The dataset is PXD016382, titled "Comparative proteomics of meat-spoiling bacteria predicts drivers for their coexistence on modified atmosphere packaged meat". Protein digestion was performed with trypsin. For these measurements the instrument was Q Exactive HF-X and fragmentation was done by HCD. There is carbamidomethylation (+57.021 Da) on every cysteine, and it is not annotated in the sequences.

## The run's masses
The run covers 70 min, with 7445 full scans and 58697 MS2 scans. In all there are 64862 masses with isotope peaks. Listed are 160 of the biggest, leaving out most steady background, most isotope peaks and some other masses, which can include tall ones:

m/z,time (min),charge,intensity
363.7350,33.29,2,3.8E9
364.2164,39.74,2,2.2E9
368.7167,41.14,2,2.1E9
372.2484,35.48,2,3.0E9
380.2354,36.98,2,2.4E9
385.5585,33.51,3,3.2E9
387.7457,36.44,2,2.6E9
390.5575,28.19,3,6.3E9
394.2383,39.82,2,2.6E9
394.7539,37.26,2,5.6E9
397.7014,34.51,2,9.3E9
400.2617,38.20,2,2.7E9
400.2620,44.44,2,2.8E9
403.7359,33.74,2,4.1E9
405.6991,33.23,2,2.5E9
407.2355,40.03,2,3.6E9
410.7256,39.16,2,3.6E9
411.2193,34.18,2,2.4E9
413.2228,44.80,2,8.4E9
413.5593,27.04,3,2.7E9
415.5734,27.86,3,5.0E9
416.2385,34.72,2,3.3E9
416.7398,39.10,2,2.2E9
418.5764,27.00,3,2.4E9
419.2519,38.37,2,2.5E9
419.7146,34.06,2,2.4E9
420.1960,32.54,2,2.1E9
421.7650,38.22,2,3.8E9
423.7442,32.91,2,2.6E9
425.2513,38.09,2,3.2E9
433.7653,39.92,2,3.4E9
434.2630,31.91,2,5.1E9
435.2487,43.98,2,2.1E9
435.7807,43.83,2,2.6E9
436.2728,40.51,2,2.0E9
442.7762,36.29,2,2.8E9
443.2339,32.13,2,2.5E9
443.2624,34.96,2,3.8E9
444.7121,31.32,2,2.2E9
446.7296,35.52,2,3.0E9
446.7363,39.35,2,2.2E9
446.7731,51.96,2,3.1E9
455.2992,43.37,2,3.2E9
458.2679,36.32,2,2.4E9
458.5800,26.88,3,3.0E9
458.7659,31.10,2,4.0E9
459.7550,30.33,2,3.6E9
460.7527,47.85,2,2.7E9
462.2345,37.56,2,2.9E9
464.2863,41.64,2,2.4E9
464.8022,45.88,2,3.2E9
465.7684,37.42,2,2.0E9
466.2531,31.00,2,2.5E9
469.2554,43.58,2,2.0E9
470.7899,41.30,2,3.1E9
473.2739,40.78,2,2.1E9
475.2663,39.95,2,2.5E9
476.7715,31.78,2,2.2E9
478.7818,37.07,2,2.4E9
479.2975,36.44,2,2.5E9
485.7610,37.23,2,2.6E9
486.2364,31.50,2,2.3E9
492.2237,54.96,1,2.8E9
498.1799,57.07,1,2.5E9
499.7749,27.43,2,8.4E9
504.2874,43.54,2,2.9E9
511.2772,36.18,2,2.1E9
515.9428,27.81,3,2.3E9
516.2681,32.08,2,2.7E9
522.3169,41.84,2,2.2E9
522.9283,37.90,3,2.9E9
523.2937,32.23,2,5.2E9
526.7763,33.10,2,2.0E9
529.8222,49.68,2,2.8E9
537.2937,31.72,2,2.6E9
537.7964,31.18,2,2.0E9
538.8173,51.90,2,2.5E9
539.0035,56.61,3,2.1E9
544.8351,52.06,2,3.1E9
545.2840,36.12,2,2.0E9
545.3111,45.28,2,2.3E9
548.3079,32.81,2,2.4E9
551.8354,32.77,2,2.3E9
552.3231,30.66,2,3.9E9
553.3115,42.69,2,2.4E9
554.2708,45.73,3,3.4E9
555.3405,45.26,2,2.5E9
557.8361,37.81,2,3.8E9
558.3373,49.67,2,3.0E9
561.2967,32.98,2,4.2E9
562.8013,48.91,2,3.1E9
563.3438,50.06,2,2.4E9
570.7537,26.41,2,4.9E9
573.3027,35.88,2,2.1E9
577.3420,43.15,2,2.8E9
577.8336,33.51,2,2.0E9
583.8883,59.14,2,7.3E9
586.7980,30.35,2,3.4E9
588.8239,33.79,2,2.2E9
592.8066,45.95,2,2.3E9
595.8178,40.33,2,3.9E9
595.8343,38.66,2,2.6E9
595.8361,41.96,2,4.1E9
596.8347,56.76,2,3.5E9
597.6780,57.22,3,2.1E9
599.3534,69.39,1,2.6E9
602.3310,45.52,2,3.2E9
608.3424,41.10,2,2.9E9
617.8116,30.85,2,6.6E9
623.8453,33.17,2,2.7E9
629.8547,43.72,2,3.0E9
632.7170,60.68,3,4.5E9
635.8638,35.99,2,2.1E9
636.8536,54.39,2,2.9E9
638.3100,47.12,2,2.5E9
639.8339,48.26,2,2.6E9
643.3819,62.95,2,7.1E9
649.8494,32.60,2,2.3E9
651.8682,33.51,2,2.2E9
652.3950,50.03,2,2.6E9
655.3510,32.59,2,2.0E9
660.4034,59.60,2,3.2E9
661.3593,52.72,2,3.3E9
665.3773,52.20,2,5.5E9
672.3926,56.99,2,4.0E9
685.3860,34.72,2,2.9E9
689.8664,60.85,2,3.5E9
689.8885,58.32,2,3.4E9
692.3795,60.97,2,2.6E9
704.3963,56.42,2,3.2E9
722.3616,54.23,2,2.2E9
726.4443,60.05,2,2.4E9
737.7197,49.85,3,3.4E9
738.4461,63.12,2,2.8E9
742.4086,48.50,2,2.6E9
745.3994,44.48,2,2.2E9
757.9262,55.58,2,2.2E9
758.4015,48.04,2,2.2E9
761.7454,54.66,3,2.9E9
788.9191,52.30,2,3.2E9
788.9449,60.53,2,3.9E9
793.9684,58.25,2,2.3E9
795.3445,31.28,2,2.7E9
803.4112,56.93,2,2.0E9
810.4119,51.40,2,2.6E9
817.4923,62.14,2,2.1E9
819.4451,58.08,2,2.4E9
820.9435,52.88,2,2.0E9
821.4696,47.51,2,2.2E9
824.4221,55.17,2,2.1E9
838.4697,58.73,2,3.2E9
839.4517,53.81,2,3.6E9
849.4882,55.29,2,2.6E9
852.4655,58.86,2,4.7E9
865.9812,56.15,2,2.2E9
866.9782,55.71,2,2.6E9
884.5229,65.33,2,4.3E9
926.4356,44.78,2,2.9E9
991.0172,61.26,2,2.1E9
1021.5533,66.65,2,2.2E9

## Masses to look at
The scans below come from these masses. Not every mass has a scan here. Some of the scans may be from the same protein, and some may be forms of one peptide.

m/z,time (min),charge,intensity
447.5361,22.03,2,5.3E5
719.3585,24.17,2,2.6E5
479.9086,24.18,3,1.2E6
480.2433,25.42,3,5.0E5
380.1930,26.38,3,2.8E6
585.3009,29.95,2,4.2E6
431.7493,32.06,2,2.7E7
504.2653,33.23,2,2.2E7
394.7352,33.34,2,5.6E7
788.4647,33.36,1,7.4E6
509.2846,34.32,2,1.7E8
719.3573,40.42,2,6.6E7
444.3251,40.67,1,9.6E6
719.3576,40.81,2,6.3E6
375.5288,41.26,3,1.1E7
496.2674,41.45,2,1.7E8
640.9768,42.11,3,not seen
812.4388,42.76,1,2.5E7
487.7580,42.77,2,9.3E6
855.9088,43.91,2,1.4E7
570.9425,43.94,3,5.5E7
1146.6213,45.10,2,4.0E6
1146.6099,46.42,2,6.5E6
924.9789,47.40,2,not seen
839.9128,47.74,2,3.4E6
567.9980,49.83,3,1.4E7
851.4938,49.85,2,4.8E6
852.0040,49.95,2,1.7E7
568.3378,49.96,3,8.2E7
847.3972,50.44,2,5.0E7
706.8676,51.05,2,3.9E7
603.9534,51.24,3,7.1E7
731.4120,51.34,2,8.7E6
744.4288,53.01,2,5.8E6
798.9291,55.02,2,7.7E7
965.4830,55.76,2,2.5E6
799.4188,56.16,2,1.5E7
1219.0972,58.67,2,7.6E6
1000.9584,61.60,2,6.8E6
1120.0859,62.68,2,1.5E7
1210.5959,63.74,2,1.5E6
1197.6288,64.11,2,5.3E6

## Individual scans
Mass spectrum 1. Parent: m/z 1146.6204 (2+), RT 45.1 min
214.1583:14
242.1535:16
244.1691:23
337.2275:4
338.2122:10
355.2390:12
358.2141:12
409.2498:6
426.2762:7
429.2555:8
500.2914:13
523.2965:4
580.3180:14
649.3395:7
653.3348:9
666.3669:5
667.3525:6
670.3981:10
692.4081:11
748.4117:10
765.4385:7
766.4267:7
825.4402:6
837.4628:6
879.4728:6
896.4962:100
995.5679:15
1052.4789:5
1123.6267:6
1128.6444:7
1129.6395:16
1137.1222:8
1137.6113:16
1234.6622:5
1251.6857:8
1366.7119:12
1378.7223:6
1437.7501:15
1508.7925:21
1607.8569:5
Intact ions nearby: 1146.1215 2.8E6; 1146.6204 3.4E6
Best match: QILANGSVAADQQVPEGLAANPK picked at isotope +1
Probability correct: 0.99
Other possibilities: -
Protein: Peptide ABC transporter substrate-binding protein (CNY62_04075, A0A1D2L0Z2)
Ion assignments:
896.4962,y9
244.1691,y2
1508.7925,y15
242.1535,b2
1137.6113,precursor-NH3++
995.5679,y10
1437.7501,y14
580.3180,b6-NH3
214.1583,a2
500.2914,y5
1366.7119,y13
355.2390,b3
358.2141,y3
338.2122,b3-NH3
670.3981,y7
1137.1222,precursor-H2O++
429.2555,y4
1251.6857,y12
426.2762,b4
766.4267,b8-NH3
765.4385,b8-H2O
409.2498,b4-NH3
667.3525,b7-NH3
837.4628,b9-NH3
1123.6267,y11
1378.7223,b14-NH3
879.4728,y9-NH3
1607.8569,y16
1234.6622,y12-NH3
666.3669,b7-H2O
337.2275,b3-H2O
523.2965,b5-NH3

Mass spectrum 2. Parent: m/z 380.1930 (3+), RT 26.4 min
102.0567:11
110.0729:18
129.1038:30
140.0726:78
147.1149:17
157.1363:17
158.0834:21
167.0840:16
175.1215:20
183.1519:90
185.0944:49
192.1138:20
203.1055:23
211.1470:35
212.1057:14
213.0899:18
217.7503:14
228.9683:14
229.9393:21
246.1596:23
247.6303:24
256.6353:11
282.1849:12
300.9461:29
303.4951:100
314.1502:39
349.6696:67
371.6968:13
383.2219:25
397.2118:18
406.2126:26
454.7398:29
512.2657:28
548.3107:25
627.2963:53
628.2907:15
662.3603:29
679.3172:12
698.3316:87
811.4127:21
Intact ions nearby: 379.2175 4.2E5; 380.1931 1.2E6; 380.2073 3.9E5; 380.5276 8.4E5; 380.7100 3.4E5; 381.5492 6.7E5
Best match: ETPLAN(+0.98)EHAR
Probability correct: 0.99
Other possibilities: -
Protein: Peptide ABC transporter substrate-binding protein (CNY62_04075, A0A1D2L0Z2)
Ion assignments:
303.4951,y8+++
183.1519,internal PL-CO
698.3316,y6
349.6696,y6++
314.1502,y5++
211.1470,internal PL
454.7398,y8++
512.2657,y4
406.2126,y7++
383.2219,y3
247.6303,y4-H2O++
203.1055,a2
246.1596,y2
811.4127,y7
175.1215,y1
192.1138,y3++
213.0899,b2-H2O
397.2118,internal PLAN(+0.98)
110.0729,H immonium
282.1849,internal PLA
102.0567,a1
256.6353,y4++

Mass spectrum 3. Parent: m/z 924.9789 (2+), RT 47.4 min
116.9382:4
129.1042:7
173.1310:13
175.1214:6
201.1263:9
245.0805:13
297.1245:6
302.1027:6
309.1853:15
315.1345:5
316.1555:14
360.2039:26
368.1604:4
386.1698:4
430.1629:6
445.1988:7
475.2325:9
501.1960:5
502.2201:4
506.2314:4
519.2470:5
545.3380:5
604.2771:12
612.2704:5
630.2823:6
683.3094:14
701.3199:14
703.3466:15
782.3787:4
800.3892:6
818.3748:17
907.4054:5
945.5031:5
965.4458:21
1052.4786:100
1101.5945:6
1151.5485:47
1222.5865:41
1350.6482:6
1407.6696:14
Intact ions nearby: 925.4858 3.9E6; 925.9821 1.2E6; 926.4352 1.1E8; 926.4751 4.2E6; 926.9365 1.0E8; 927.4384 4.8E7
Best match: DDKFELGVAAEEPTISK
Probability correct: 0.90
Other possibilities: -
Protein: Peptide ABC transporter substrate-binding protein (CNY62_04075, A0A1D2L0Z2)
Ion assignments:
129.1042,y1-H2O
1101.5945,y11
945.5031,y9
545.3380,y5
506.2314,b4

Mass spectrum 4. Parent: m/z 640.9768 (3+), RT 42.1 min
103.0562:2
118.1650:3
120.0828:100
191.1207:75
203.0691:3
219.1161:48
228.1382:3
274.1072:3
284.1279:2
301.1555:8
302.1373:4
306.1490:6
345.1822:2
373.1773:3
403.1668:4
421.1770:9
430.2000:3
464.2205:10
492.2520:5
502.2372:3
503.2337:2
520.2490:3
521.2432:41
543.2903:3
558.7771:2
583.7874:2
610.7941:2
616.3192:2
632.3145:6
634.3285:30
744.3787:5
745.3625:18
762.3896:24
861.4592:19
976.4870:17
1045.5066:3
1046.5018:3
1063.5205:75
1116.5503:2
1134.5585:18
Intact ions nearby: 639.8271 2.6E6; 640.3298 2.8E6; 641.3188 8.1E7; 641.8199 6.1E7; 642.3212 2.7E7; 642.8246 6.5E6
Best match: not identified

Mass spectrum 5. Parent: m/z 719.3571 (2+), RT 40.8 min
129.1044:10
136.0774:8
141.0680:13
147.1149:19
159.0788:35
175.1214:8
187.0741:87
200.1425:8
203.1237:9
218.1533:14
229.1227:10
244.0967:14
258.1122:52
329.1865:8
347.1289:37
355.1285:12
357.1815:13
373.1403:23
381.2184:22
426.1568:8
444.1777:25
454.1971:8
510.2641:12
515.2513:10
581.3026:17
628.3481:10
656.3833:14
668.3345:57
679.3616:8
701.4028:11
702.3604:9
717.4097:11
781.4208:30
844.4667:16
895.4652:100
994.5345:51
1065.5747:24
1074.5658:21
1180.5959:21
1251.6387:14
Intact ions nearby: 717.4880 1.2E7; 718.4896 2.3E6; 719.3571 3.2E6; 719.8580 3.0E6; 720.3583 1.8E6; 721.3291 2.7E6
Best match: GEADAVNLSAEYAK
Probability correct: 0.99
Other possibilities: -
Protein: Peptide ABC transporter substrate-binding protein (CNY62_04075, A0A1D2L0Z2)
Ion assignments:
895.4652,y8
187.0741,b2
668.3345,y6
258.1122,b3
994.5345,y9
159.0788,a2
781.4208,y7
444.1777,b5
1065.5747,y10
373.1403,b4
381.2184,y3
1180.5959,y11
147.1149,y1
581.3026,y5
218.1533,y2
1251.6387,y12
357.1815,internal ADAV
355.1285,b4-H2O
510.2641,y4
129.1044,y1-H2O
200.1425,y2-H2O
136.0774,Y immonium

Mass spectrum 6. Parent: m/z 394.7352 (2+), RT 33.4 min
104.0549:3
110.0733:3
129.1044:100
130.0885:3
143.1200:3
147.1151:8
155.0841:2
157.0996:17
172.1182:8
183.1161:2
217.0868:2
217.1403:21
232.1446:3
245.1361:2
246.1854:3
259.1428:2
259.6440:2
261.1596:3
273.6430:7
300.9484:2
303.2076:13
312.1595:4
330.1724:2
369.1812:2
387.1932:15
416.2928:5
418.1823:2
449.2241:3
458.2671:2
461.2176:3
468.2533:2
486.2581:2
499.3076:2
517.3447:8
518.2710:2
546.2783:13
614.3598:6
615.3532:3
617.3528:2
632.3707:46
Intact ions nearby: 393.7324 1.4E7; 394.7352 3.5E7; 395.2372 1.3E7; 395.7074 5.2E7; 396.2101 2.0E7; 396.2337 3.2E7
Best match: GVDTLGVK
Probability correct: 0.99
Other possibilities: -
Protein: Peptide ABC transporter substrate-binding protein (CNY62_04075, A0A1D2L0Z2)
Ion assignments:
129.1044,a2
632.3707,y6
157.0996,b2
387.1932,internal DTLG
303.2076,y3
517.3447,y5
147.1151,y1
614.3598,y6-H2O
416.2928,y4
312.1595,internal DTL-H2O
130.0885,y1-NH3
246.1854,y2
217.0868,internal DT
458.2671,a5
486.2581,b5
330.1724,internal DTL
468.2533,b5-H2O

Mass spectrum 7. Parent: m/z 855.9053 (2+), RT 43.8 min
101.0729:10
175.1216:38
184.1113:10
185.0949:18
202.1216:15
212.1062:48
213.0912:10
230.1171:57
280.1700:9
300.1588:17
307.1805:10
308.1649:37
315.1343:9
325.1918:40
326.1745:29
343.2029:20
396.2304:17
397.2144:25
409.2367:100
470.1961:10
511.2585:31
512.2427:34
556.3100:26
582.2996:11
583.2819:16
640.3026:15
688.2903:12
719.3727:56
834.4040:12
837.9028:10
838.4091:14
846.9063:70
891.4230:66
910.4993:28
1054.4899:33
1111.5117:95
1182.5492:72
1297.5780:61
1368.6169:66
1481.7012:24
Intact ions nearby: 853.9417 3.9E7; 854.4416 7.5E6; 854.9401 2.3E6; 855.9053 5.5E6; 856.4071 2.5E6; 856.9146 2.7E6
Best match: QTIADAGYGDYFPHR
Probability correct: 0.90
Other possibilities: -
Protein: Aminopeptidase P family protein (ykvY, A0A1D2LE84)
Ion assignments:
409.2367,y3
1111.5117,y9
1182.5492,y10
846.9063,precursor-H2O++
891.4230,y7
1368.6169,y12
1297.5780,y11
230.1171,b2
719.3727,y5
212.1062,b2-H2O
325.1918,b3-H2O
175.1216,y1
512.2427,b5-NH3
1054.4899,y8
511.2585,b5-H2O
326.1745,b3-NH3
556.3100,y4
397.2144,b4-NH3
1481.7012,y13
343.2029,b3
300.1588,internal IAD
396.2304,b4-H2O
583.2819,b6-NH3
640.3026,b7-NH3
202.1216,a2
834.4040,y6
582.2996,b6-H2O
101.0729,a1
213.0912,b2-NH3
315.1343,internal ADAG

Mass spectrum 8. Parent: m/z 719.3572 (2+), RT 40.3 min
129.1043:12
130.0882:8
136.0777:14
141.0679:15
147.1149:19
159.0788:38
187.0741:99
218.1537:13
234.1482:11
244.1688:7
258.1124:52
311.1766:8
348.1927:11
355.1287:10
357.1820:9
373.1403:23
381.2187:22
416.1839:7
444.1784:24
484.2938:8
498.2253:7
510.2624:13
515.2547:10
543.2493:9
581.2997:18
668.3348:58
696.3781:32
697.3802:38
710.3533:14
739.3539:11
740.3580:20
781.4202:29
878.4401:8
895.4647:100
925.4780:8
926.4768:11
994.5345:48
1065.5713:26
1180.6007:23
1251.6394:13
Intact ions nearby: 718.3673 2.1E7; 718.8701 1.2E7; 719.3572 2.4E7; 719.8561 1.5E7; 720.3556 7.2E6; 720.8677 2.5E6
The same precursor as scan 5 and at about the same time. The peaks in common include scan 5's y5, y6, y7, y8, y9, y10, y11 and y12.
Best match: GEADAVNLSAEYAK
Probability correct: 0.99
Other possibilities: -
Protein: Peptide ABC transporter substrate-binding protein (CNY62_04075, A0A1D2L0Z2)
Ion assignments:
895.4647,y8
187.0741,b2
668.3348,y6
258.1124,b3
994.5345,y9
159.0788,a2
781.4202,y7
1065.5713,y10
444.1784,b5
373.1403,b4
1180.6007,y11
381.2187,y3
147.1149,y1
581.2997,y5
136.0777,Y immonium
710.3533,precursor-H2O++
510.2624,y4
218.1537,y2
1251.6394,y12
129.1043,y1-H2O
355.1287,b4-H2O
515.2547,a6
357.1820,internal ADAV
543.2493,b6
130.0882,y1-NH3
878.4401,y8-NH3
416.1839,a5
Likely co-fragmented peptide: RDVLPDPMYNSK/2 at m/z 717.87, with y2 234.1482, y3 348.1927, b4 484.2938, b6 696.3781, y6 739.3539

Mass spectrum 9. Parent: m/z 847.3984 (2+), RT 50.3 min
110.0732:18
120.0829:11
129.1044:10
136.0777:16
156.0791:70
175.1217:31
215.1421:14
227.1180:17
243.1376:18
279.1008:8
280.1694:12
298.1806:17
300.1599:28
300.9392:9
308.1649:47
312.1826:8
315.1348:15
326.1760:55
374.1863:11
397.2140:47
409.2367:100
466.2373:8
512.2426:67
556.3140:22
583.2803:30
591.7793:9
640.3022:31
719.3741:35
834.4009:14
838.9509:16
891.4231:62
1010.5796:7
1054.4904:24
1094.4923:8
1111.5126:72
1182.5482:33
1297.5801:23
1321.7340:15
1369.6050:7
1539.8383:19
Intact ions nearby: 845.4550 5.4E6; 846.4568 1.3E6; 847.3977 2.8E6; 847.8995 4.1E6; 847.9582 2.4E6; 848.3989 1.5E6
Relative to scan 7, the neutral mass is about 17.01 Da lighter. Shared peaks include scan 7's y3, y5, y6, y7, y8, y9, y10 and y11.
Best match: (-17.03)-QTIADAGYGDYFPHR
Probability correct: 0.99
Other possibilities: -
Protein: Aminopeptidase P family protein (ykvY, A0A1D2LE84)
Ion assignments:
409.2367,y3
1111.5126,y9
512.2426,b5
891.4231,y7
326.1760,b3
308.1649,b3-H2O
397.2140,b4
719.3741,y5
1182.5482,y10
175.1217,y1
640.3022,b7
583.2803,b6
300.1599,internal IAD
1054.4904,y8
1297.5801,y11
110.0732,H immonium
298.1806,a3
136.0777,Y immonium
315.1348,internal ADAG
215.1421,internal TI
834.4009,y6
120.0829,F immonium
591.7793,y10++
1094.4923,y9-NH3
279.1008,internal DY
312.1826,y2

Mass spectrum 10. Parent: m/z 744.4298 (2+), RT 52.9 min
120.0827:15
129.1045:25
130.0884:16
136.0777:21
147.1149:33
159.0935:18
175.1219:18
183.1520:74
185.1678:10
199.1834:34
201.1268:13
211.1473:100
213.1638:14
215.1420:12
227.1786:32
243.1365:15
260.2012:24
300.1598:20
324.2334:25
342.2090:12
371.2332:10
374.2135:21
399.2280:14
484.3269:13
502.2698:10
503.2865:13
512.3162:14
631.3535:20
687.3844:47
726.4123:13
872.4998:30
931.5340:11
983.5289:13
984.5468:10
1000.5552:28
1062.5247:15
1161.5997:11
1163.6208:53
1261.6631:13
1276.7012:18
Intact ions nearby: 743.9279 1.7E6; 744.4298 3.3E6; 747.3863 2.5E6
Best match: LPIYQQIQNEIK picked at isotope +1
Probability correct: 0.99
Other possibilities: -
Protein: GntR family transcriptional regulator (BTBSAS_10168, A0A1D2KX73)
Ion assignments:
211.1473,b2
183.1520,a2
1163.6208,y9
687.3844,y11++
147.1149,y1
872.4998,y7
1000.5552,y8
129.1045,y1-H2O
324.2334,b3
260.2012,y2
136.0777,Y immonium
374.2135,internal PIY
631.3535,y5
1276.7012,y10
130.0884,y1-NH3
243.1365,internal EI
983.5289,y8-NH3
503.2865,y4
215.1420,internal EI-CO
502.2698,internal PIYQ
371.2332,y3-H2O

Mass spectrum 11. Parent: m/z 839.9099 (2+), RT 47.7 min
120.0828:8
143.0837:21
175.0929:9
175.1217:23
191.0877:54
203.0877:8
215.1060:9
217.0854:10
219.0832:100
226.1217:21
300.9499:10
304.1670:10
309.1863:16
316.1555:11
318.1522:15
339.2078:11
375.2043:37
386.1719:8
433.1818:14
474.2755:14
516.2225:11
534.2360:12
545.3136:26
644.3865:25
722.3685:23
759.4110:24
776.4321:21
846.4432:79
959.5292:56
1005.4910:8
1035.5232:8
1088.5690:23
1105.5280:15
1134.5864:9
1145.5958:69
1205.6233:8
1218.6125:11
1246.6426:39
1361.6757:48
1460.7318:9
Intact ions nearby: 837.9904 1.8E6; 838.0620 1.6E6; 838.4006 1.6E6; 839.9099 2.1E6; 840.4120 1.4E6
Best match: SMVDTGELSDVAVAER
Probability correct: 0.90
Other possibilities: -
Protein: Epoxyqueuosine reductase (queG, A0A1D2KBD5)
Ion assignments:
219.0832,b2
846.4432,y8
1145.5958,y11
959.5292,y9
191.0877,a2
1361.6757,y13
1246.6426,y12
375.2043,y3
545.3136,y5
644.3865,y6
759.4110,y7
722.3685,y14-NH3++
1088.5690,y10
175.1217,y1
318.1522,b3
433.1818,b4
474.2755,y4
534.2360,b5
316.1555,internal VDT
516.2225,b5-H2O
217.0854,internal DT
304.1670,y2
1460.7318,y14
215.1060,internal VD

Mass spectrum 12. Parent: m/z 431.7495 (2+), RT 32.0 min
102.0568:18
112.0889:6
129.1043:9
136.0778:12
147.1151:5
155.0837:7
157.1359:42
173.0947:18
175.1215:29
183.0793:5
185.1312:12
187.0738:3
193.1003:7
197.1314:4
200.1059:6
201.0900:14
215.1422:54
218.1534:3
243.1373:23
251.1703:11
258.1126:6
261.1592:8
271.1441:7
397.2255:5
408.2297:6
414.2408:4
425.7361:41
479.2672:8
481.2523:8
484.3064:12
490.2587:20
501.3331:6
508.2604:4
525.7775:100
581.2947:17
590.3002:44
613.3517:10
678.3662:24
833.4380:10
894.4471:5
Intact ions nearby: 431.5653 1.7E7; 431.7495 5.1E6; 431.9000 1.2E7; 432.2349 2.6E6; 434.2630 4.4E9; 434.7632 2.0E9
Best match: AIAQAFNK
Probability correct: 0.99
Other possibilities: -
Protein: Peptide ABC transporter substrate-binding protein (CNY62_04075, A0A1D2L0Z2)
Ion assignments:
590.3002,y5-NH3
157.1359,a2
678.3662,y6
185.1312,b2
129.1043,y1-H2O
479.2672,y4
261.1592,y2
271.1441,internal AQA
408.2297,y3
147.1151,y1

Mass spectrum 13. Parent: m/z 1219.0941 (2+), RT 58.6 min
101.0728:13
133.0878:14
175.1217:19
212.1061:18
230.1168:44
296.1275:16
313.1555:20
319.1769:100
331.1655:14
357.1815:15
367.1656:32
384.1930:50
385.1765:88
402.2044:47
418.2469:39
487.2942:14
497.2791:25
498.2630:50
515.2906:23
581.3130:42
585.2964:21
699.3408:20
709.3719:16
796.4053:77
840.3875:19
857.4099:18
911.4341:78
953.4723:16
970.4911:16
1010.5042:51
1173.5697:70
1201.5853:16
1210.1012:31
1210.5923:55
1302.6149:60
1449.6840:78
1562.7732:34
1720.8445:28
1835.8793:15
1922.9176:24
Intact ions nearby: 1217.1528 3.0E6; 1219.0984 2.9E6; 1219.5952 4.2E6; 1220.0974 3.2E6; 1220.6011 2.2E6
Best match: QTTALSDGTLFEYVDSQYVGSR
Probability correct: 0.99
Other possibilities: -
Protein: GntR family transcriptional regulator (BTBSAS_10168, A0A1D2KX73)
Ion assignments:
319.1769,y3
385.1765,b4-NH3
1449.6840,y12
911.4341,y8
796.4053,y7
1173.5697,y10
1302.6149,y11
1210.5923,precursor-NH3++
1010.5042,y9
498.2630,b5-NH3
384.1930,b4-H2O
402.2044,b4
230.1168,b2
581.3130,y5
418.2469,y4
1562.7732,y13
1210.1012,precursor-H2O++
1720.8445,y15
497.2791,b5-H2O
1922.9176,y17
515.2906,b5
585.2964,b6-NH3
699.3408,b7-H2O
313.1555,b3-H2O
175.1217,y1
857.4099,b9-H2O
212.1061,b2-H2O
709.3719,y6
970.4911,b10-H2O
1835.8793,y16
487.2942,a5
331.1655,b3
101.0728,a1

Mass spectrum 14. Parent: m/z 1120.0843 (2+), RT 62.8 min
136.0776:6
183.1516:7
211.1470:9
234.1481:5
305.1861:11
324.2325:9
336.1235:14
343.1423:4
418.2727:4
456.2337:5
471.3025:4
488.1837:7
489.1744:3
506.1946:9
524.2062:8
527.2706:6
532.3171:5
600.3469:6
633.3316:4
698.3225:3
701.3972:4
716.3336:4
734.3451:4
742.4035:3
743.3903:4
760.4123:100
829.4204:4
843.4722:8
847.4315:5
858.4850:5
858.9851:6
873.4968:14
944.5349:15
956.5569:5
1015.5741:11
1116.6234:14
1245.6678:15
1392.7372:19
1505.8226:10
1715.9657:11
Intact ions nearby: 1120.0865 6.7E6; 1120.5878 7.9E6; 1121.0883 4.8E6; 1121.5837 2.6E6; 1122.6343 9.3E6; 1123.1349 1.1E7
Best match: YGDSTPILFETAAIPMNIASK
Probability correct: 0.99
Other possibilities: -
Protein: GntR family transcriptional regulator (BTBSAS_10168, A0A1D2KX73)
Ion assignments:
760.4123,y7
1392.7372,y13
944.5349,y9
1245.6678,y12
873.4968,y8
336.1235,b3
1116.6234,y11
1715.9657,y16
1015.5741,y10
305.1861,y3
1505.8226,y14
211.1470,internal PI
506.1946,b5-H2O
324.2325,internal PIL
524.2062,b5
183.1516,internal PI-CO
136.0776,Y immonium
858.9851,y16++ iso1
600.3469,internal PILFE
527.2706,internal PMNIA
234.1481,y2
847.4315,b8
456.2337,internal IPMN
858.4850,y16++
532.3171,y5
829.4204,b8-H2O
734.3451,b7
743.3903,y7-NH3
716.3336,b7-H2O
418.2727,y4
701.3972,internal PILFET
471.3025,internal PILF
742.4035,y7-H2O

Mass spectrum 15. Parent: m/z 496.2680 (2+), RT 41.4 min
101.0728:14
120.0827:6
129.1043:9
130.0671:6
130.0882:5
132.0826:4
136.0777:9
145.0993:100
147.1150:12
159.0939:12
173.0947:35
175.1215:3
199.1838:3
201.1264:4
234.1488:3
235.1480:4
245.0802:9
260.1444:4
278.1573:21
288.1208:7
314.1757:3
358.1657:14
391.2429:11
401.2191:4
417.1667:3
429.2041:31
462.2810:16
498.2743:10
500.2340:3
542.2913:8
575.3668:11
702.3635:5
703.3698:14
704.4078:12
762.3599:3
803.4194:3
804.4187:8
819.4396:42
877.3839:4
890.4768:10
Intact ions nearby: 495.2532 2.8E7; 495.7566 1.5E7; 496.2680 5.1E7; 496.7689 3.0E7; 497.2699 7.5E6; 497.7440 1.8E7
Best match: TADEIAIMK
Probability correct: 0.99
Other possibilities: -
Protein: Aminopeptidase P family protein (ykvY, A0A1D2LE84)
Ion assignments:
145.0993,a2
819.4396,y7
173.0947,b2
429.2041,internal ADEI
278.1573,y2
462.2810,y4
358.1657,internal DEI
147.1150,y1
704.4078,y6
575.3668,y5
391.2429,y3
890.4768,y8
245.0802,internal DE
129.1043,y1-H2O
288.1208,b3
130.0882,y1-NH3
260.1444,y2-H2O
401.2191,y7-H2O++
417.1667,b4
314.1757,internal EIA

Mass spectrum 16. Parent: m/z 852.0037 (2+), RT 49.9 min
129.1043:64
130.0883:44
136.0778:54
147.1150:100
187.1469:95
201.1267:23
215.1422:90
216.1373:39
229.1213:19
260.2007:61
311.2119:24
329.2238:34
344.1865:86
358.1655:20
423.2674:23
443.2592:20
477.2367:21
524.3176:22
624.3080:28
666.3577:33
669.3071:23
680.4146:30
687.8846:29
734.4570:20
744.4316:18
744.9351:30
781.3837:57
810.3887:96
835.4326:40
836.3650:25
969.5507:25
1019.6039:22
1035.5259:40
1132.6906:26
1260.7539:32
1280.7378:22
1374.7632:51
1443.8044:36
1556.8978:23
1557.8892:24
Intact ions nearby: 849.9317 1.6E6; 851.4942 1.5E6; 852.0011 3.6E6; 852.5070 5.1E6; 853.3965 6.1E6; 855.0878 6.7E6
Best match: TLEVQLERPITYIK
Probability correct: 0.99
Other possibilities: -
Protein: Peptide ABC transporter substrate-binding protein (CNY62_04075, A0A1D2L0Z2)
Ion assignments:
147.1150,y1
187.1469,a2
215.1422,b2
344.1865,b3
129.1043,y1-H2O
260.2007,y2
136.0778,Y immonium
130.0883,y1-NH3
1443.8044,b12
1260.7539,y10
744.9351,y12++
680.4146,y11++
1132.6906,y9
969.5507,b8
1557.8892,b13 iso1
201.1267,internal EV-CO
423.2674,y3
1556.8978,b13
524.3176,y4
1280.7378,b11
1019.6039,y8
734.4570,y6
443.2592,b4
229.1213,internal EV

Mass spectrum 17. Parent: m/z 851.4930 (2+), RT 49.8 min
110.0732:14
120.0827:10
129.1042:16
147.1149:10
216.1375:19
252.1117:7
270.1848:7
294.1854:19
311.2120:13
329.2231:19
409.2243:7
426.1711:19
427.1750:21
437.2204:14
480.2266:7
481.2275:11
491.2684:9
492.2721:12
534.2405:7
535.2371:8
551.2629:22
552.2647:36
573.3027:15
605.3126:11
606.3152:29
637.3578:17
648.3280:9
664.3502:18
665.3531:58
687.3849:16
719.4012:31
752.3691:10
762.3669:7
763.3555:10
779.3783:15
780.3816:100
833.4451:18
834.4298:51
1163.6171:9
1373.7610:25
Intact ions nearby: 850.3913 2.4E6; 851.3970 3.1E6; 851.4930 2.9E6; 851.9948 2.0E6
Best match: SKLPIYQQIQNEIK
Probability correct: 0.90
Other possibilities: -
Protein: GntR family transcriptional regulator (BTBSAS_10168, A0A1D2KX73)
Ion assignments:
1373.7610,y11
216.1375,b2
329.2231,b3
129.1042,y1-H2O
687.3849,y11++
311.2120,b3-H2O
492.2721,y8-NH3++
147.1149,y1
1163.6171,y9

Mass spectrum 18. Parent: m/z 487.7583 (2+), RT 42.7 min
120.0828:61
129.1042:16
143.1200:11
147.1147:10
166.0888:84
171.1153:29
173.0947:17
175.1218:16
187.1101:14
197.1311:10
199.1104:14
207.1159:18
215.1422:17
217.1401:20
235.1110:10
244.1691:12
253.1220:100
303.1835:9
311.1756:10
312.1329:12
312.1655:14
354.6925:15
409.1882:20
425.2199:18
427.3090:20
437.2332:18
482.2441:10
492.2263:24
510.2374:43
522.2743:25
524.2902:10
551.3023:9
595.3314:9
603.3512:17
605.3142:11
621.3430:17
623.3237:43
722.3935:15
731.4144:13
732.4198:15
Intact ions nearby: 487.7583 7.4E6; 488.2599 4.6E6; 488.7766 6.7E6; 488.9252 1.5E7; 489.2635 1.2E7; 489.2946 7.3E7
Best match: TPSSHIVSF
Probability correct: 0.99
Other possibilities: -
Protein: GntR family transcriptional regulator (BTBSAS_10168, A0A1D2KX73)
Ion assignments:
253.1220,y2
166.0888,y1
120.0828,F immonium
623.3237,b6
510.2374,b5
171.1153,a2
522.2743,internal PSSHI
492.2263,b5-H2O
409.1882,internal PSSH
425.2199,internal SSHI
437.2332,y8++
621.3430,internal PSSHIV
722.3935,b7
199.1104,b2
312.1655,b6++
187.1101,internal VS
312.1329,internal SSH
605.3142,b6-H2O
235.1110,y2-H2O
482.2441,a5
595.3314,a6

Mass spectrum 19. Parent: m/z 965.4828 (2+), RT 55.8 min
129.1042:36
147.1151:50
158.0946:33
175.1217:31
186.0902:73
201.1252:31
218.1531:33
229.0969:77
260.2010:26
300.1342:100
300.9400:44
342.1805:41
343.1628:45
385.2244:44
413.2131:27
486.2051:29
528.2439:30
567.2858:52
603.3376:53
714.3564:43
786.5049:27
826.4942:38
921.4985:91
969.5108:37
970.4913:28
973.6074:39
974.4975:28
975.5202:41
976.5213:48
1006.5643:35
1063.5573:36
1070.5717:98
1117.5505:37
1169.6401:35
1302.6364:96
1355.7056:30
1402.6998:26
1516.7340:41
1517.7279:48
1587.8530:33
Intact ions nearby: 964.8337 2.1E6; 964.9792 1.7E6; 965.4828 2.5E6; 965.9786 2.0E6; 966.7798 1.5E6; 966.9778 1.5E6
Best match: VTENMDAVTSFTNLM(+15.99)LK
Probability correct: 0.90
Other possibilities: -
Protein: GntR family transcriptional regulator (BTBSAS_10168, A0A1D2KX73)
Ion assignments:
1070.5717,y9
147.1151,y1
129.1042,y1-H2O
1169.6401,y10
1006.5643,y9-CH4SO
201.1252,b2
1355.7056,y12
260.2010,y2
Likely co-fragmented peptide: NAGGIDVGQFQQFSFDAK/2 at m/z 964.97, with b2 186.0902, y2 218.1531, b4 300.1342, y5 567.2858, y6 714.3564, y9 1117.5505, y11 1302.6364, y13 1516.7340

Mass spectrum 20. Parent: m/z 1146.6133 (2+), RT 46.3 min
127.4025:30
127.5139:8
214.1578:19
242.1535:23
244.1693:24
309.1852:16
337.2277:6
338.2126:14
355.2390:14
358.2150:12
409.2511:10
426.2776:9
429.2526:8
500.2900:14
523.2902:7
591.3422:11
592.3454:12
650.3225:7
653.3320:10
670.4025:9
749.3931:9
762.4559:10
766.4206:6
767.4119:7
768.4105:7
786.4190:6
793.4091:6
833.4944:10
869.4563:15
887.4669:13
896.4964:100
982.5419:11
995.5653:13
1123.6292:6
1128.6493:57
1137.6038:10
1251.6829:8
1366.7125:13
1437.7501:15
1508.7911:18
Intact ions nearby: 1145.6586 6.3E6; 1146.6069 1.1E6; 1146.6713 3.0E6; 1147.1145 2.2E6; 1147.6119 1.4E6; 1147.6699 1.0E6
Best match: QILAN(+0.98)GSVAADQQVPEGLAANPK
Probability correct: 0.90
Other possibilities: -
Protein: Peptide ABC transporter substrate-binding protein (CNY62_04075, A0A1D2L0Z2)
Ion assignments:
896.4964,y9
244.1693,y2
242.1535,b2
214.1578,a2
1508.7911,y15
1437.7501,y14
355.2390,b3
338.2126,b3-NH3
500.2900,y5
995.5653,y10
1366.7125,y13
358.2150,y3
1137.6038,precursor-H2O++
409.2511,b4-NH3
426.2776,b4
670.4025,y7
429.2526,y4
1251.6829,y12
523.2902,b5-H2O
767.4119,b8-NH3
1123.6292,y11
337.2277,b3-H2O
766.4206,b8-H2O

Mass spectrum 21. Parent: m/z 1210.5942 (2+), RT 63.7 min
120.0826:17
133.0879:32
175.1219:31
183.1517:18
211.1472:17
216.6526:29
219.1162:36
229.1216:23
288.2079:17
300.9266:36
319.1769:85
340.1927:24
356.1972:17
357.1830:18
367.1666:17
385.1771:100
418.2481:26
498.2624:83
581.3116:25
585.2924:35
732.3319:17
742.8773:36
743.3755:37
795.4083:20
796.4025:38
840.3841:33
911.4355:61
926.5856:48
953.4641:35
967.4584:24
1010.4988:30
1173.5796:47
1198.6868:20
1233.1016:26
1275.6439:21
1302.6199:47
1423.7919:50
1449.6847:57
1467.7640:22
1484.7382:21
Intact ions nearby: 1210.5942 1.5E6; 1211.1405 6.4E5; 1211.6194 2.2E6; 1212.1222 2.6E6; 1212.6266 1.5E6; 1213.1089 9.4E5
Against scan 13, this peptide measures about 17.00 Da lighter. The peaks in common include scan 13's y4, y5, y7, y8, y9, y10, y11 and y12.
Best match: (-17.03)-QTTALSDGTLFEYVDSQYVGSR
Probability correct: 0.90
Other possibilities: -
Protein: GntR family transcriptional regulator (BTBSAS_10168, A0A1D2KX73)
Ion assignments:
385.1771,b4
319.1769,y3
498.2624,b5
911.4355,y8
1449.6847,y12
1302.6199,y11
1173.5796,y10
796.4025,y7
953.4641,b10-H2O
585.2924,b6
840.3841,b9-H2O
175.1219,y1
1010.4988,y9
418.2481,y4
581.3116,y5
357.1830,a4
120.0826,F immonium
367.1666,b4-H2O

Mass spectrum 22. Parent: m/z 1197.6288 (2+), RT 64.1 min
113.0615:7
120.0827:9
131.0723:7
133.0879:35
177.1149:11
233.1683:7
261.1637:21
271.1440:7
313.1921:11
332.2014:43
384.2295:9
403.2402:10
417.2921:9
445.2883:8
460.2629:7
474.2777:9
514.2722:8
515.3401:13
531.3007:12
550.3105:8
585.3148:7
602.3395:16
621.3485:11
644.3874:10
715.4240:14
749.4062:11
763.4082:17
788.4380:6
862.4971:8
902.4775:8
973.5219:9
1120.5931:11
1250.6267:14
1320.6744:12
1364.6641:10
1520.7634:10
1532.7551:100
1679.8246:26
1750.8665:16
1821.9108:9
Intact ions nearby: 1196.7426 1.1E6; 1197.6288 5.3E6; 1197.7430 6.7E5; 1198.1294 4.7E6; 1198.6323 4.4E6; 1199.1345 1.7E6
Best match: FLAIQAAFPDAEFANGTDLLNR
Probability correct: 0.99
Other possibilities: -
Protein: Aminopeptidase P family protein (ykvY, A0A1D2LE84)
Ion assignments:
1532.7551,y14
332.2014,b3
1679.8246,y15
261.1637,b2
1750.8665,y16
715.4240,b7
515.3401,y4
1320.6744,y12
313.1921,internal AIQ
1120.5931,y10
644.3874,b6
1821.9108,y17
384.2295,internal AIQA
973.5219,y9
417.2921,a4
120.0827,F immonium
445.2883,b4
862.4971,b8
902.4775,y8
233.1683,a2
271.1440,internal QAA
788.4380,y7
Likely co-fragmented peptide: AVGLSGYLLGVNPFDQPGVEAYK/2 at m/z 1197.64, with y7 763.4082, y11 1250.6267, y12 1364.6641, y14 1520.7634

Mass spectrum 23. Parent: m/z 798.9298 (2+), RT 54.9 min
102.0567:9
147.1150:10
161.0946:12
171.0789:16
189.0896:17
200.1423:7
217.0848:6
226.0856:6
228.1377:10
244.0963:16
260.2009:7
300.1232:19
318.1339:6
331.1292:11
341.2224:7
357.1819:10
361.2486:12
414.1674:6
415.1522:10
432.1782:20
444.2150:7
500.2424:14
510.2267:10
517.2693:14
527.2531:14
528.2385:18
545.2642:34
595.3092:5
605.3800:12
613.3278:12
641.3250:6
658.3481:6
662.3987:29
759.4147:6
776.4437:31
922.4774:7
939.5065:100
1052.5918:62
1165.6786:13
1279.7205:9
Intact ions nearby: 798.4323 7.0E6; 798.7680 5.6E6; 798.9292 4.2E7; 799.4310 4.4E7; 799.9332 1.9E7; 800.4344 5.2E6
Best match: TSENLIYNGPFTLK
Probability correct: 0.99
Other possibilities: -
Protein: Peptide ABC transporter substrate-binding protein (CNY62_04075, A0A1D2L0Z2)
Ion assignments:
939.5065,y8
1052.5918,y9
545.2642,b5
776.4437,y7
662.3987,y6
432.1782,b4
300.1232,b3-H2O
528.2385,b5-NH3
189.0896,b2
244.0963,internal EN
171.0789,b2-H2O
517.2693,a5
527.2531,b5-H2O
1165.6786,y10
361.2486,y3
605.3800,y5
161.0946,a2
331.1292,internal SEN
147.1150,y1
415.1522,b4-NH3
357.1819,internal ENL
228.1377,internal NL
1279.7205,y11
102.0567,E immonium
260.2009,y2
444.2150,internal SENL
200.1423,internal NL-CO
341.2224,internal NLI
922.4774,y8-NH3
226.0856,internal EN-H2O
414.1674,b4-H2O
318.1339,b3
641.3250,b6-NH3
217.0848,internal SE
759.4147,y7-NH3
658.3481,b6

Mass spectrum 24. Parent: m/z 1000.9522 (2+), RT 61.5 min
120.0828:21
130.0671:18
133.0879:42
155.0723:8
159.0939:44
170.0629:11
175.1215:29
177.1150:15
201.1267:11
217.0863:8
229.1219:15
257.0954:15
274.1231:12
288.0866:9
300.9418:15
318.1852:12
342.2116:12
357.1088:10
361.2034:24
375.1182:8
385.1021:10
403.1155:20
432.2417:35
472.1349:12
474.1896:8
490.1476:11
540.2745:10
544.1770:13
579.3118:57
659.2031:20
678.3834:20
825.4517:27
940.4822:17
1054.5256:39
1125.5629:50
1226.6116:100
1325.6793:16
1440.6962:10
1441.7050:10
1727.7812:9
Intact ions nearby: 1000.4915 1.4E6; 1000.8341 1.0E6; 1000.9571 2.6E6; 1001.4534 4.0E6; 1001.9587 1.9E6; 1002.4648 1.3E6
Best match: WSN(+0.98)GDDVTANDFVFAWR
Probability correct: 0.95
Other possibilities: -
Protein: Peptide ABC transporter substrate-binding protein (CNY62_04075, A0A1D2L0Z2)
Ion assignments:
1226.6116,y10
579.3118,y4
1125.5629,y9
159.0939,W immonium
1054.5256,y8
432.2417,y3
175.1215,y1
825.4517,y6
361.2034,y2
120.0828,F immonium
659.2031,b6-NH3
403.1155,internal N(+0.98)GDD
678.3834,y5
940.4822,y7
1325.6793,y11
544.1770,b5-NH3
274.1231,b2
318.1852,internal VFA
201.1267,internal VT
1727.7812,y15
288.0866,internal N(+0.98)GD
375.1182,internal SN(+0.98)GD

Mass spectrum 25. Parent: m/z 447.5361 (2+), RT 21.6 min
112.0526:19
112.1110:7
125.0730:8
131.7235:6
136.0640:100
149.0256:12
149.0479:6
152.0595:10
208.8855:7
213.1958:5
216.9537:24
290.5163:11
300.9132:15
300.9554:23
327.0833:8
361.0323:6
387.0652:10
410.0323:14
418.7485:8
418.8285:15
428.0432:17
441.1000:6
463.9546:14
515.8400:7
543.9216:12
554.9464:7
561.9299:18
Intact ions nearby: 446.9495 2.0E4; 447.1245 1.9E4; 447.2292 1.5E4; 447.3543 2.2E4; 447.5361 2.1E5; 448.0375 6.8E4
Best match: none found

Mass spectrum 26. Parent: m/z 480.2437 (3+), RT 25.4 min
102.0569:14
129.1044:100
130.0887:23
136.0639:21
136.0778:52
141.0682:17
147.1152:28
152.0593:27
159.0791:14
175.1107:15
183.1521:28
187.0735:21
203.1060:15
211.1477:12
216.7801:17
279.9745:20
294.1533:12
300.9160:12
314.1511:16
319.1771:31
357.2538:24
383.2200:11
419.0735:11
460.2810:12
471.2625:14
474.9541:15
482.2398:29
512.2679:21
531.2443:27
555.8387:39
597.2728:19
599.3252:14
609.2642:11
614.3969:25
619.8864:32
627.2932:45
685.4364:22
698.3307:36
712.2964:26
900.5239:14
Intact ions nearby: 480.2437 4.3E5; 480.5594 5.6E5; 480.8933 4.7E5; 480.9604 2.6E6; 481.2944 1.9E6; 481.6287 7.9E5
Relative to scan 2, this peptide measures about 300.15 Da heavier. Shared peaks include that scan's y3, y4, y5++ and y6.
Best match: DGKETPLAN(+0.98)EHAR
Probability correct: 0.85
Other possibilities: -
Protein: Peptide ABC transporter substrate-binding protein (CNY62_04075, A0A1D2L0Z2)
Ion assignments:
627.2932,y5
698.3307,y6
531.2443,b5
512.2679,y4
314.1511,y5++
102.0569,E immonium
383.2200,y3

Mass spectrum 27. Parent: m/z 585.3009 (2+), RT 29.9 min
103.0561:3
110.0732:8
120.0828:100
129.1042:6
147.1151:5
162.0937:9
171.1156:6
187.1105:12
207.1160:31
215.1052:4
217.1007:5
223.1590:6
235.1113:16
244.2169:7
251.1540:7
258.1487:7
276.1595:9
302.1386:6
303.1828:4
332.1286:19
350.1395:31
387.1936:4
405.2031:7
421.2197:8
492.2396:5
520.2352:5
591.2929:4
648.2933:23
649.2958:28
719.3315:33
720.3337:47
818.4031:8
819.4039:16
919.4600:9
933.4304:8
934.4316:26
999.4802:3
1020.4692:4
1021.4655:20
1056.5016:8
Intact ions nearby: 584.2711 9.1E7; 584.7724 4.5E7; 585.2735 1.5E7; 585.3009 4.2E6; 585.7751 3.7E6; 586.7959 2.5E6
Best match: IGSGTYVSEEK
Probability correct: 0.90
Other possibilities: -
Protein: GntR family transcriptional regulator (BTBSAS_10168, A0A1D2KX73)
Ion assignments:
276.1595,y2
1056.5016,y10
258.1487,b3
405.2031,y3
129.1042,y1-H2O
171.1156,b2
520.2352,y10-NH3++
147.1151,y1
492.2396,y4
387.1936,y3-H2O
999.4802,y9
Likely co-fragmented peptide: FSDVAGADEEK/2 at m/z 584.27, with b2 235.1113, b3 350.1395, y6 648.2933, y7 719.3315, y8 818.4031, y9 933.4304, y10 1020.4692

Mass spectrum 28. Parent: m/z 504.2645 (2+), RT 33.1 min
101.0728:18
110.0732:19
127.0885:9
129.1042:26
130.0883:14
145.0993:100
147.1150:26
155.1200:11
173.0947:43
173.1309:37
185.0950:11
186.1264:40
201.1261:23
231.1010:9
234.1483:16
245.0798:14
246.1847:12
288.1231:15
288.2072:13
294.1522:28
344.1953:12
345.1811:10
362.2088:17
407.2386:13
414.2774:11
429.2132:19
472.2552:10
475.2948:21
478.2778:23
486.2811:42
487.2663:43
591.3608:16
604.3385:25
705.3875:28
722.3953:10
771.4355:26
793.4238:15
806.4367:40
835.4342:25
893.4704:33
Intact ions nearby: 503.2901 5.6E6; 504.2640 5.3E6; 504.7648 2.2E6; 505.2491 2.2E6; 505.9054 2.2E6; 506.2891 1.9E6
Against scan 15, the neutral mass is about 15.99 Da heavier. The peaks in common include scan 15's b2, b3 and y1. Moved by the same mass: scan 15's y2 to 294.1522, y3 to 407.2386, y4 to 478.2778, y5 to 591.3608, y7 to 835.4342.
Best match: TADEIAIM(+15.99)K
Probability correct: 0.99
Other possibilities: -
Protein: Aminopeptidase P family protein (ykvY, A0A1D2LE84)
Ion assignments:
145.0993,a2
173.0947,b2
294.1522,y2
771.4355,y7-CH4SO
129.1042,y1-H2O
147.1150,y1
835.4342,y7
478.2778,y4
591.3608,y5
288.1231,b3
130.0883,y1-NH3
407.2386,y3
414.2774,y4-CH4SO

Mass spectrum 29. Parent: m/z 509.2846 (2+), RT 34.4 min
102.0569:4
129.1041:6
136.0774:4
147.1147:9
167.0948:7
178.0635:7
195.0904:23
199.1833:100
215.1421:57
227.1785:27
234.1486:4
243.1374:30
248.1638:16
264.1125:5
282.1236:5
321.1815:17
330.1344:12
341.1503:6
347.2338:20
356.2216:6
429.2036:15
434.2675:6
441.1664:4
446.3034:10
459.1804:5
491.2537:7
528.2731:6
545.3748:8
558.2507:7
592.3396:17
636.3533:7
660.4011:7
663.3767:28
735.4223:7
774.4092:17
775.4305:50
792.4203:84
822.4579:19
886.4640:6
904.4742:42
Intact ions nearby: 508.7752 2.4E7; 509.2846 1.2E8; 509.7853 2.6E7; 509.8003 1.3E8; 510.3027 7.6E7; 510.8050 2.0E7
Best match: IEDDVVVTK
Probability correct: 0.99
Other possibilities: -
Protein: Aminopeptidase P family protein (ykvY, A0A1D2LE84)
Ion assignments:
215.1421,a2
775.4305,y7
904.4742,y8
243.1374,b2
347.2338,y3
248.1638,y2
429.2036,internal DDVV
330.1344,internal DDV
446.3034,y4
147.1147,y1
545.3748,y5
660.4011,y6
129.1041,y1-H2O
886.4640,y8-H2O
459.1804,internal EDDV
102.0569,E immonium
Likely co-fragmented peptide: LIEAGTISSK/2 at m/z 509.80, with b2 227.1785, y2 234.1486, y3 321.1815, b3 356.2216, y4 434.2675, y6 592.3396, y7 663.3767, y8 792.4203

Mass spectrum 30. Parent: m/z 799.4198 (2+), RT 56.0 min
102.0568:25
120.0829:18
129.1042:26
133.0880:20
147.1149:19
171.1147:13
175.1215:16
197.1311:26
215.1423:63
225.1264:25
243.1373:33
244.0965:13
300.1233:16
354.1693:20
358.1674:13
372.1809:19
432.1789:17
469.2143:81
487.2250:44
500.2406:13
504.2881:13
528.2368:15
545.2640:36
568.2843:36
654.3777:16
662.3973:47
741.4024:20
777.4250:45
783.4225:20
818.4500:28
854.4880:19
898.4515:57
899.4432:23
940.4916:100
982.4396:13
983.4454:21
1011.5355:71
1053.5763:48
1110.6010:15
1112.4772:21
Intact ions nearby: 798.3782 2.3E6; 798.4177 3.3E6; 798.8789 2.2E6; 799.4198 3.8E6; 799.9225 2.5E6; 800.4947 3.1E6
Against scan 23, the neutral mass is about 0.98 Da heavier. The peaks in common include that scan's b4, b5, y1 and y6. Moved by the same mass: that scan's y7 to 777.4250, y8 to 940.4916, y9 to 1053.5763.
Best match: TSENLIYN(+0.98)GPFTLK
Probability correct: 0.90
Other possibilities: -
Protein: Peptide ABC transporter substrate-binding protein (CNY62_04075, A0A1D2L0Z2)
Ion assignments:
940.4916,y8
1053.5763,y9
662.3973,y6
777.4250,y7
545.2640,b5
129.1042,y1-H2O
102.0568,E immonium
147.1149,y1
120.0829,F immonium
432.1789,b4
300.1233,b3-H2O
528.2368,b5-NH3
504.2881,internal NLIY

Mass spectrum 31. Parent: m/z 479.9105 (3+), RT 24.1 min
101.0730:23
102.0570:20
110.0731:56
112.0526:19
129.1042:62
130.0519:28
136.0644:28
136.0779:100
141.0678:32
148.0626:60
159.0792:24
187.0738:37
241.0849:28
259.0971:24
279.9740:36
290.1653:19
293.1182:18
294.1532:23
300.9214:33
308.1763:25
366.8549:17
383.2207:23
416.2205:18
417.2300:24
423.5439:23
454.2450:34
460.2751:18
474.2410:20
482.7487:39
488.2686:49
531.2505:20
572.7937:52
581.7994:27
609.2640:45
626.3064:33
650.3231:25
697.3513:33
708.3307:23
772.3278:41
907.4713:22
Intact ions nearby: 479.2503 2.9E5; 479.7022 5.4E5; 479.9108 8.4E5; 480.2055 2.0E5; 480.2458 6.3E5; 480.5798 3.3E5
Against scan 26, this peptide measures about 1.00 Da lighter. Shared peaks include that scan's b5 and y3. Moved by the same mass: that scan's y5 to 626.3064.
Best match: DGKETPLANEHAR
Probability correct: 0.90
Other possibilities: -
Protein: Peptide ABC transporter substrate-binding protein (CNY62_04075, A0A1D2L0Z2)
Ion assignments:
110.0731,H immonium
609.2640,y5-NH3
454.2450,y8++
626.3064,y5
697.3513,y6
383.2207,y3
907.4713,y8
531.2505,b5
102.0570,E immonium
474.2410,precursor-NH3+++
416.2205,internal GKET

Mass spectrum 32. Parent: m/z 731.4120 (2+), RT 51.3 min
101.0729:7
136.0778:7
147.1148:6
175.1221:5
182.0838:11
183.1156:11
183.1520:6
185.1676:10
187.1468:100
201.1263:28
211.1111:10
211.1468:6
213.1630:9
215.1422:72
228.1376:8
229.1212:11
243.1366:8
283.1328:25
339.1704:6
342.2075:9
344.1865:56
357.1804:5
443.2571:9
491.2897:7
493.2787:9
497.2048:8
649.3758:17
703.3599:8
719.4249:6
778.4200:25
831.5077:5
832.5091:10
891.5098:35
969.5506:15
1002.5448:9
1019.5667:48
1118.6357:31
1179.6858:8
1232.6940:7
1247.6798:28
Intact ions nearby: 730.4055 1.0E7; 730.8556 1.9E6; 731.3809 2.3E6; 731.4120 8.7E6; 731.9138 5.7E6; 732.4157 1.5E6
Relative to scan 16, the neutral mass is about 241.18 Da lighter. Shared peaks include scan 16's b2, b3, b4 and b8. Moved by the same mass: that scan's y3 to 182.0838 (y1 here), y4 to 283.1328 (y2 here), y8 to 778.4200 (y6 here), y9 to 891.5098 (y7 here), y10 to 1019.5667 (y8 here).
Best match: TLEVQLERPITY
Probability correct: 0.99
Other possibilities: -
Protein: Peptide ABC transporter substrate-binding protein (CNY62_04075, A0A1D2L0Z2)
Ion assignments:
187.1468,a2
215.1422,b2
344.1865,b3
1019.5667,y8
891.5098,y7
1118.6357,y9
1247.6798,y10
201.1263,internal EV-CO
778.4200,y6
283.1328,y2
649.3758,y5
969.5506,b8
182.0838,y1
229.1212,internal EV
211.1111,internal EV-H2O
443.2571,b4
342.2075,internal LEV
1002.5448,y8-NH3
243.1366,internal LE
1179.6858,b10
228.1376,internal VQ
136.0778,Y immonium
101.0729,Q immonium
339.1704,internal EVQ-H2O
183.1520,internal PI-CO
211.1468,internal PI
357.1804,internal EVQ

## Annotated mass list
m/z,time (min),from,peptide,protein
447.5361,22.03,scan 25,unlabelled,-
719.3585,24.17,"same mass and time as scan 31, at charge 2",DGKETPLANEHAR,Peptide ABC transporter substrate-binding protein (A0A1D2L0Z2)
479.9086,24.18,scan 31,DGKETPLANEHAR,Peptide ABC transporter substrate-binding protein (A0A1D2L0Z2)
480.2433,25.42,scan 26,DGKETPLAN(+0.98)EHAR,Peptide ABC transporter substrate-binding protein (A0A1D2L0Z2)
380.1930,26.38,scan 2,ETPLAN(+0.98)EHAR,Peptide ABC transporter substrate-binding protein (A0A1D2L0Z2)
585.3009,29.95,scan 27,IGSGTYVSEEK,GntR family transcriptional regulator (A0A1D2KX73)
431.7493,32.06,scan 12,AIAQAFNK,Peptide ABC transporter substrate-binding protein (A0A1D2L0Z2)
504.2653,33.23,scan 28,TADEIAIM(+15.99)K,ykvY
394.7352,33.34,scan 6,GVDTLGVK,Peptide ABC transporter substrate-binding protein (A0A1D2L0Z2)
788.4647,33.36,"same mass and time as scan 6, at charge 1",GVDTLGVK,Peptide ABC transporter substrate-binding protein (A0A1D2L0Z2)
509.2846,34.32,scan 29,IEDDVVVTK,ykvY
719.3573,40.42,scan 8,GEADAVNLSAEYAK,Peptide ABC transporter substrate-binding protein (A0A1D2L0Z2)
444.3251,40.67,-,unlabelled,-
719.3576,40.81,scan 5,GEADAVNLSAEYAK,Peptide ABC transporter substrate-binding protein (A0A1D2L0Z2)
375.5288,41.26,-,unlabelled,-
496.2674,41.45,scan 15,TADEIAIMK,ykvY
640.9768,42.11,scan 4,unlabelled,-
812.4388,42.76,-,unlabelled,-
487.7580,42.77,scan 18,TPSSHIVSF,GntR family transcriptional regulator (A0A1D2KX73)
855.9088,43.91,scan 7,QTIADAGYGDYFPHR,ykvY
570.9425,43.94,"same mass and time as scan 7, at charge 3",QTIADAGYGDYFPHR,ykvY
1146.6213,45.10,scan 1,QILANGSVAADQQVPEGLAANPK picked at isotope +1,Peptide ABC transporter substrate-binding protein (A0A1D2L0Z2)
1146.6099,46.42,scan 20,QILAN(+0.98)GSVAADQQVPEGLAANPK,Peptide ABC transporter substrate-binding protein (A0A1D2L0Z2)
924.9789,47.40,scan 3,DDKFELGVAAEEPTISK,Peptide ABC transporter substrate-binding protein (A0A1D2L0Z2)
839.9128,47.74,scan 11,SMVDTGELSDVAVAER,queG
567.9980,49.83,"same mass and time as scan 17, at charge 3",SKLPIYQQIQNEIK,GntR family transcriptional regulator (A0A1D2KX73)
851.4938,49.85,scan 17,SKLPIYQQIQNEIK,GntR family transcriptional regulator (A0A1D2KX73)
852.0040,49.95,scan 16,TLEVQLERPITYIK,Peptide ABC transporter substrate-binding protein (A0A1D2L0Z2)
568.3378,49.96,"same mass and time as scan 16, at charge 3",TLEVQLERPITYIK,Peptide ABC transporter substrate-binding protein (A0A1D2L0Z2)
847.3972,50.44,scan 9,(-17.03)-QTIADAGYGDYFPHR,ykvY
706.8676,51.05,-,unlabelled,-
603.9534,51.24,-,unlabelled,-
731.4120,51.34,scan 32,TLEVQLERPITY,Peptide ABC transporter substrate-binding protein (A0A1D2L0Z2)
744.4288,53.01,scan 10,LPIYQQIQNEIK picked at isotope +1,GntR family transcriptional regulator (A0A1D2KX73)
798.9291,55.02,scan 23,TSENLIYNGPFTLK,Peptide ABC transporter substrate-binding protein (A0A1D2L0Z2)
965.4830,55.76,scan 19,VTENMDAVTSFTNLM(+15.99)LK,GntR family transcriptional regulator (A0A1D2KX73)
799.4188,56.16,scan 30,TSENLIYN(+0.98)GPFTLK,Peptide ABC transporter substrate-binding protein (A0A1D2L0Z2)
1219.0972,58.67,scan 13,QTTALSDGTLFEYVDSQYVGSR,GntR family transcriptional regulator (A0A1D2KX73)
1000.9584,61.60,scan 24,WSN(+0.98)GDDVTANDFVFAWR,Peptide ABC transporter substrate-binding protein (A0A1D2L0Z2)
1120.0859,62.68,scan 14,YGDSTPILFETAAIPMNIASK,GntR family transcriptional regulator (A0A1D2KX73)
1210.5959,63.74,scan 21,(-17.03)-QTTALSDGTLFEYVDSQYVGSR,GntR family transcriptional regulator (A0A1D2KX73)
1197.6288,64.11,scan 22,FLAIQAAFPDAEFANGTDLLNR,ykvY

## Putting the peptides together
- Scans 1, 2, 3, 5, 6, 8, 12, 16, 20, 23, 24, 26, 30, 31 and 32: 11 peptides of Peptide ABC transporter substrate-binding protein (CNY62_04075, A0A1D2L0Z2). These scans cover residues 82-98, 113-129, 160-167, 173-186, 212-225, 271-284, 310-322, 324-331 and 337-359 of its 557 residues.
- Scans 7, 9, 15, 22, 28 and 29: 4 peptides of Aminopeptidase P family protein (ykvY, A0A1D2LE84). These scans cover residues 113-134, 140-148, 281-295 and 340-348 of its 365 residues.
- Scans 10, 13, 14, 17, 18, 19, 21 and 27: 7 peptides of GntR family transcriptional regulator (BTBSAS_10168, A0A1D2KX73). These scans cover residues 6-19, 67-94, 98-106, 135-155 and 210-231 of its 241 residues.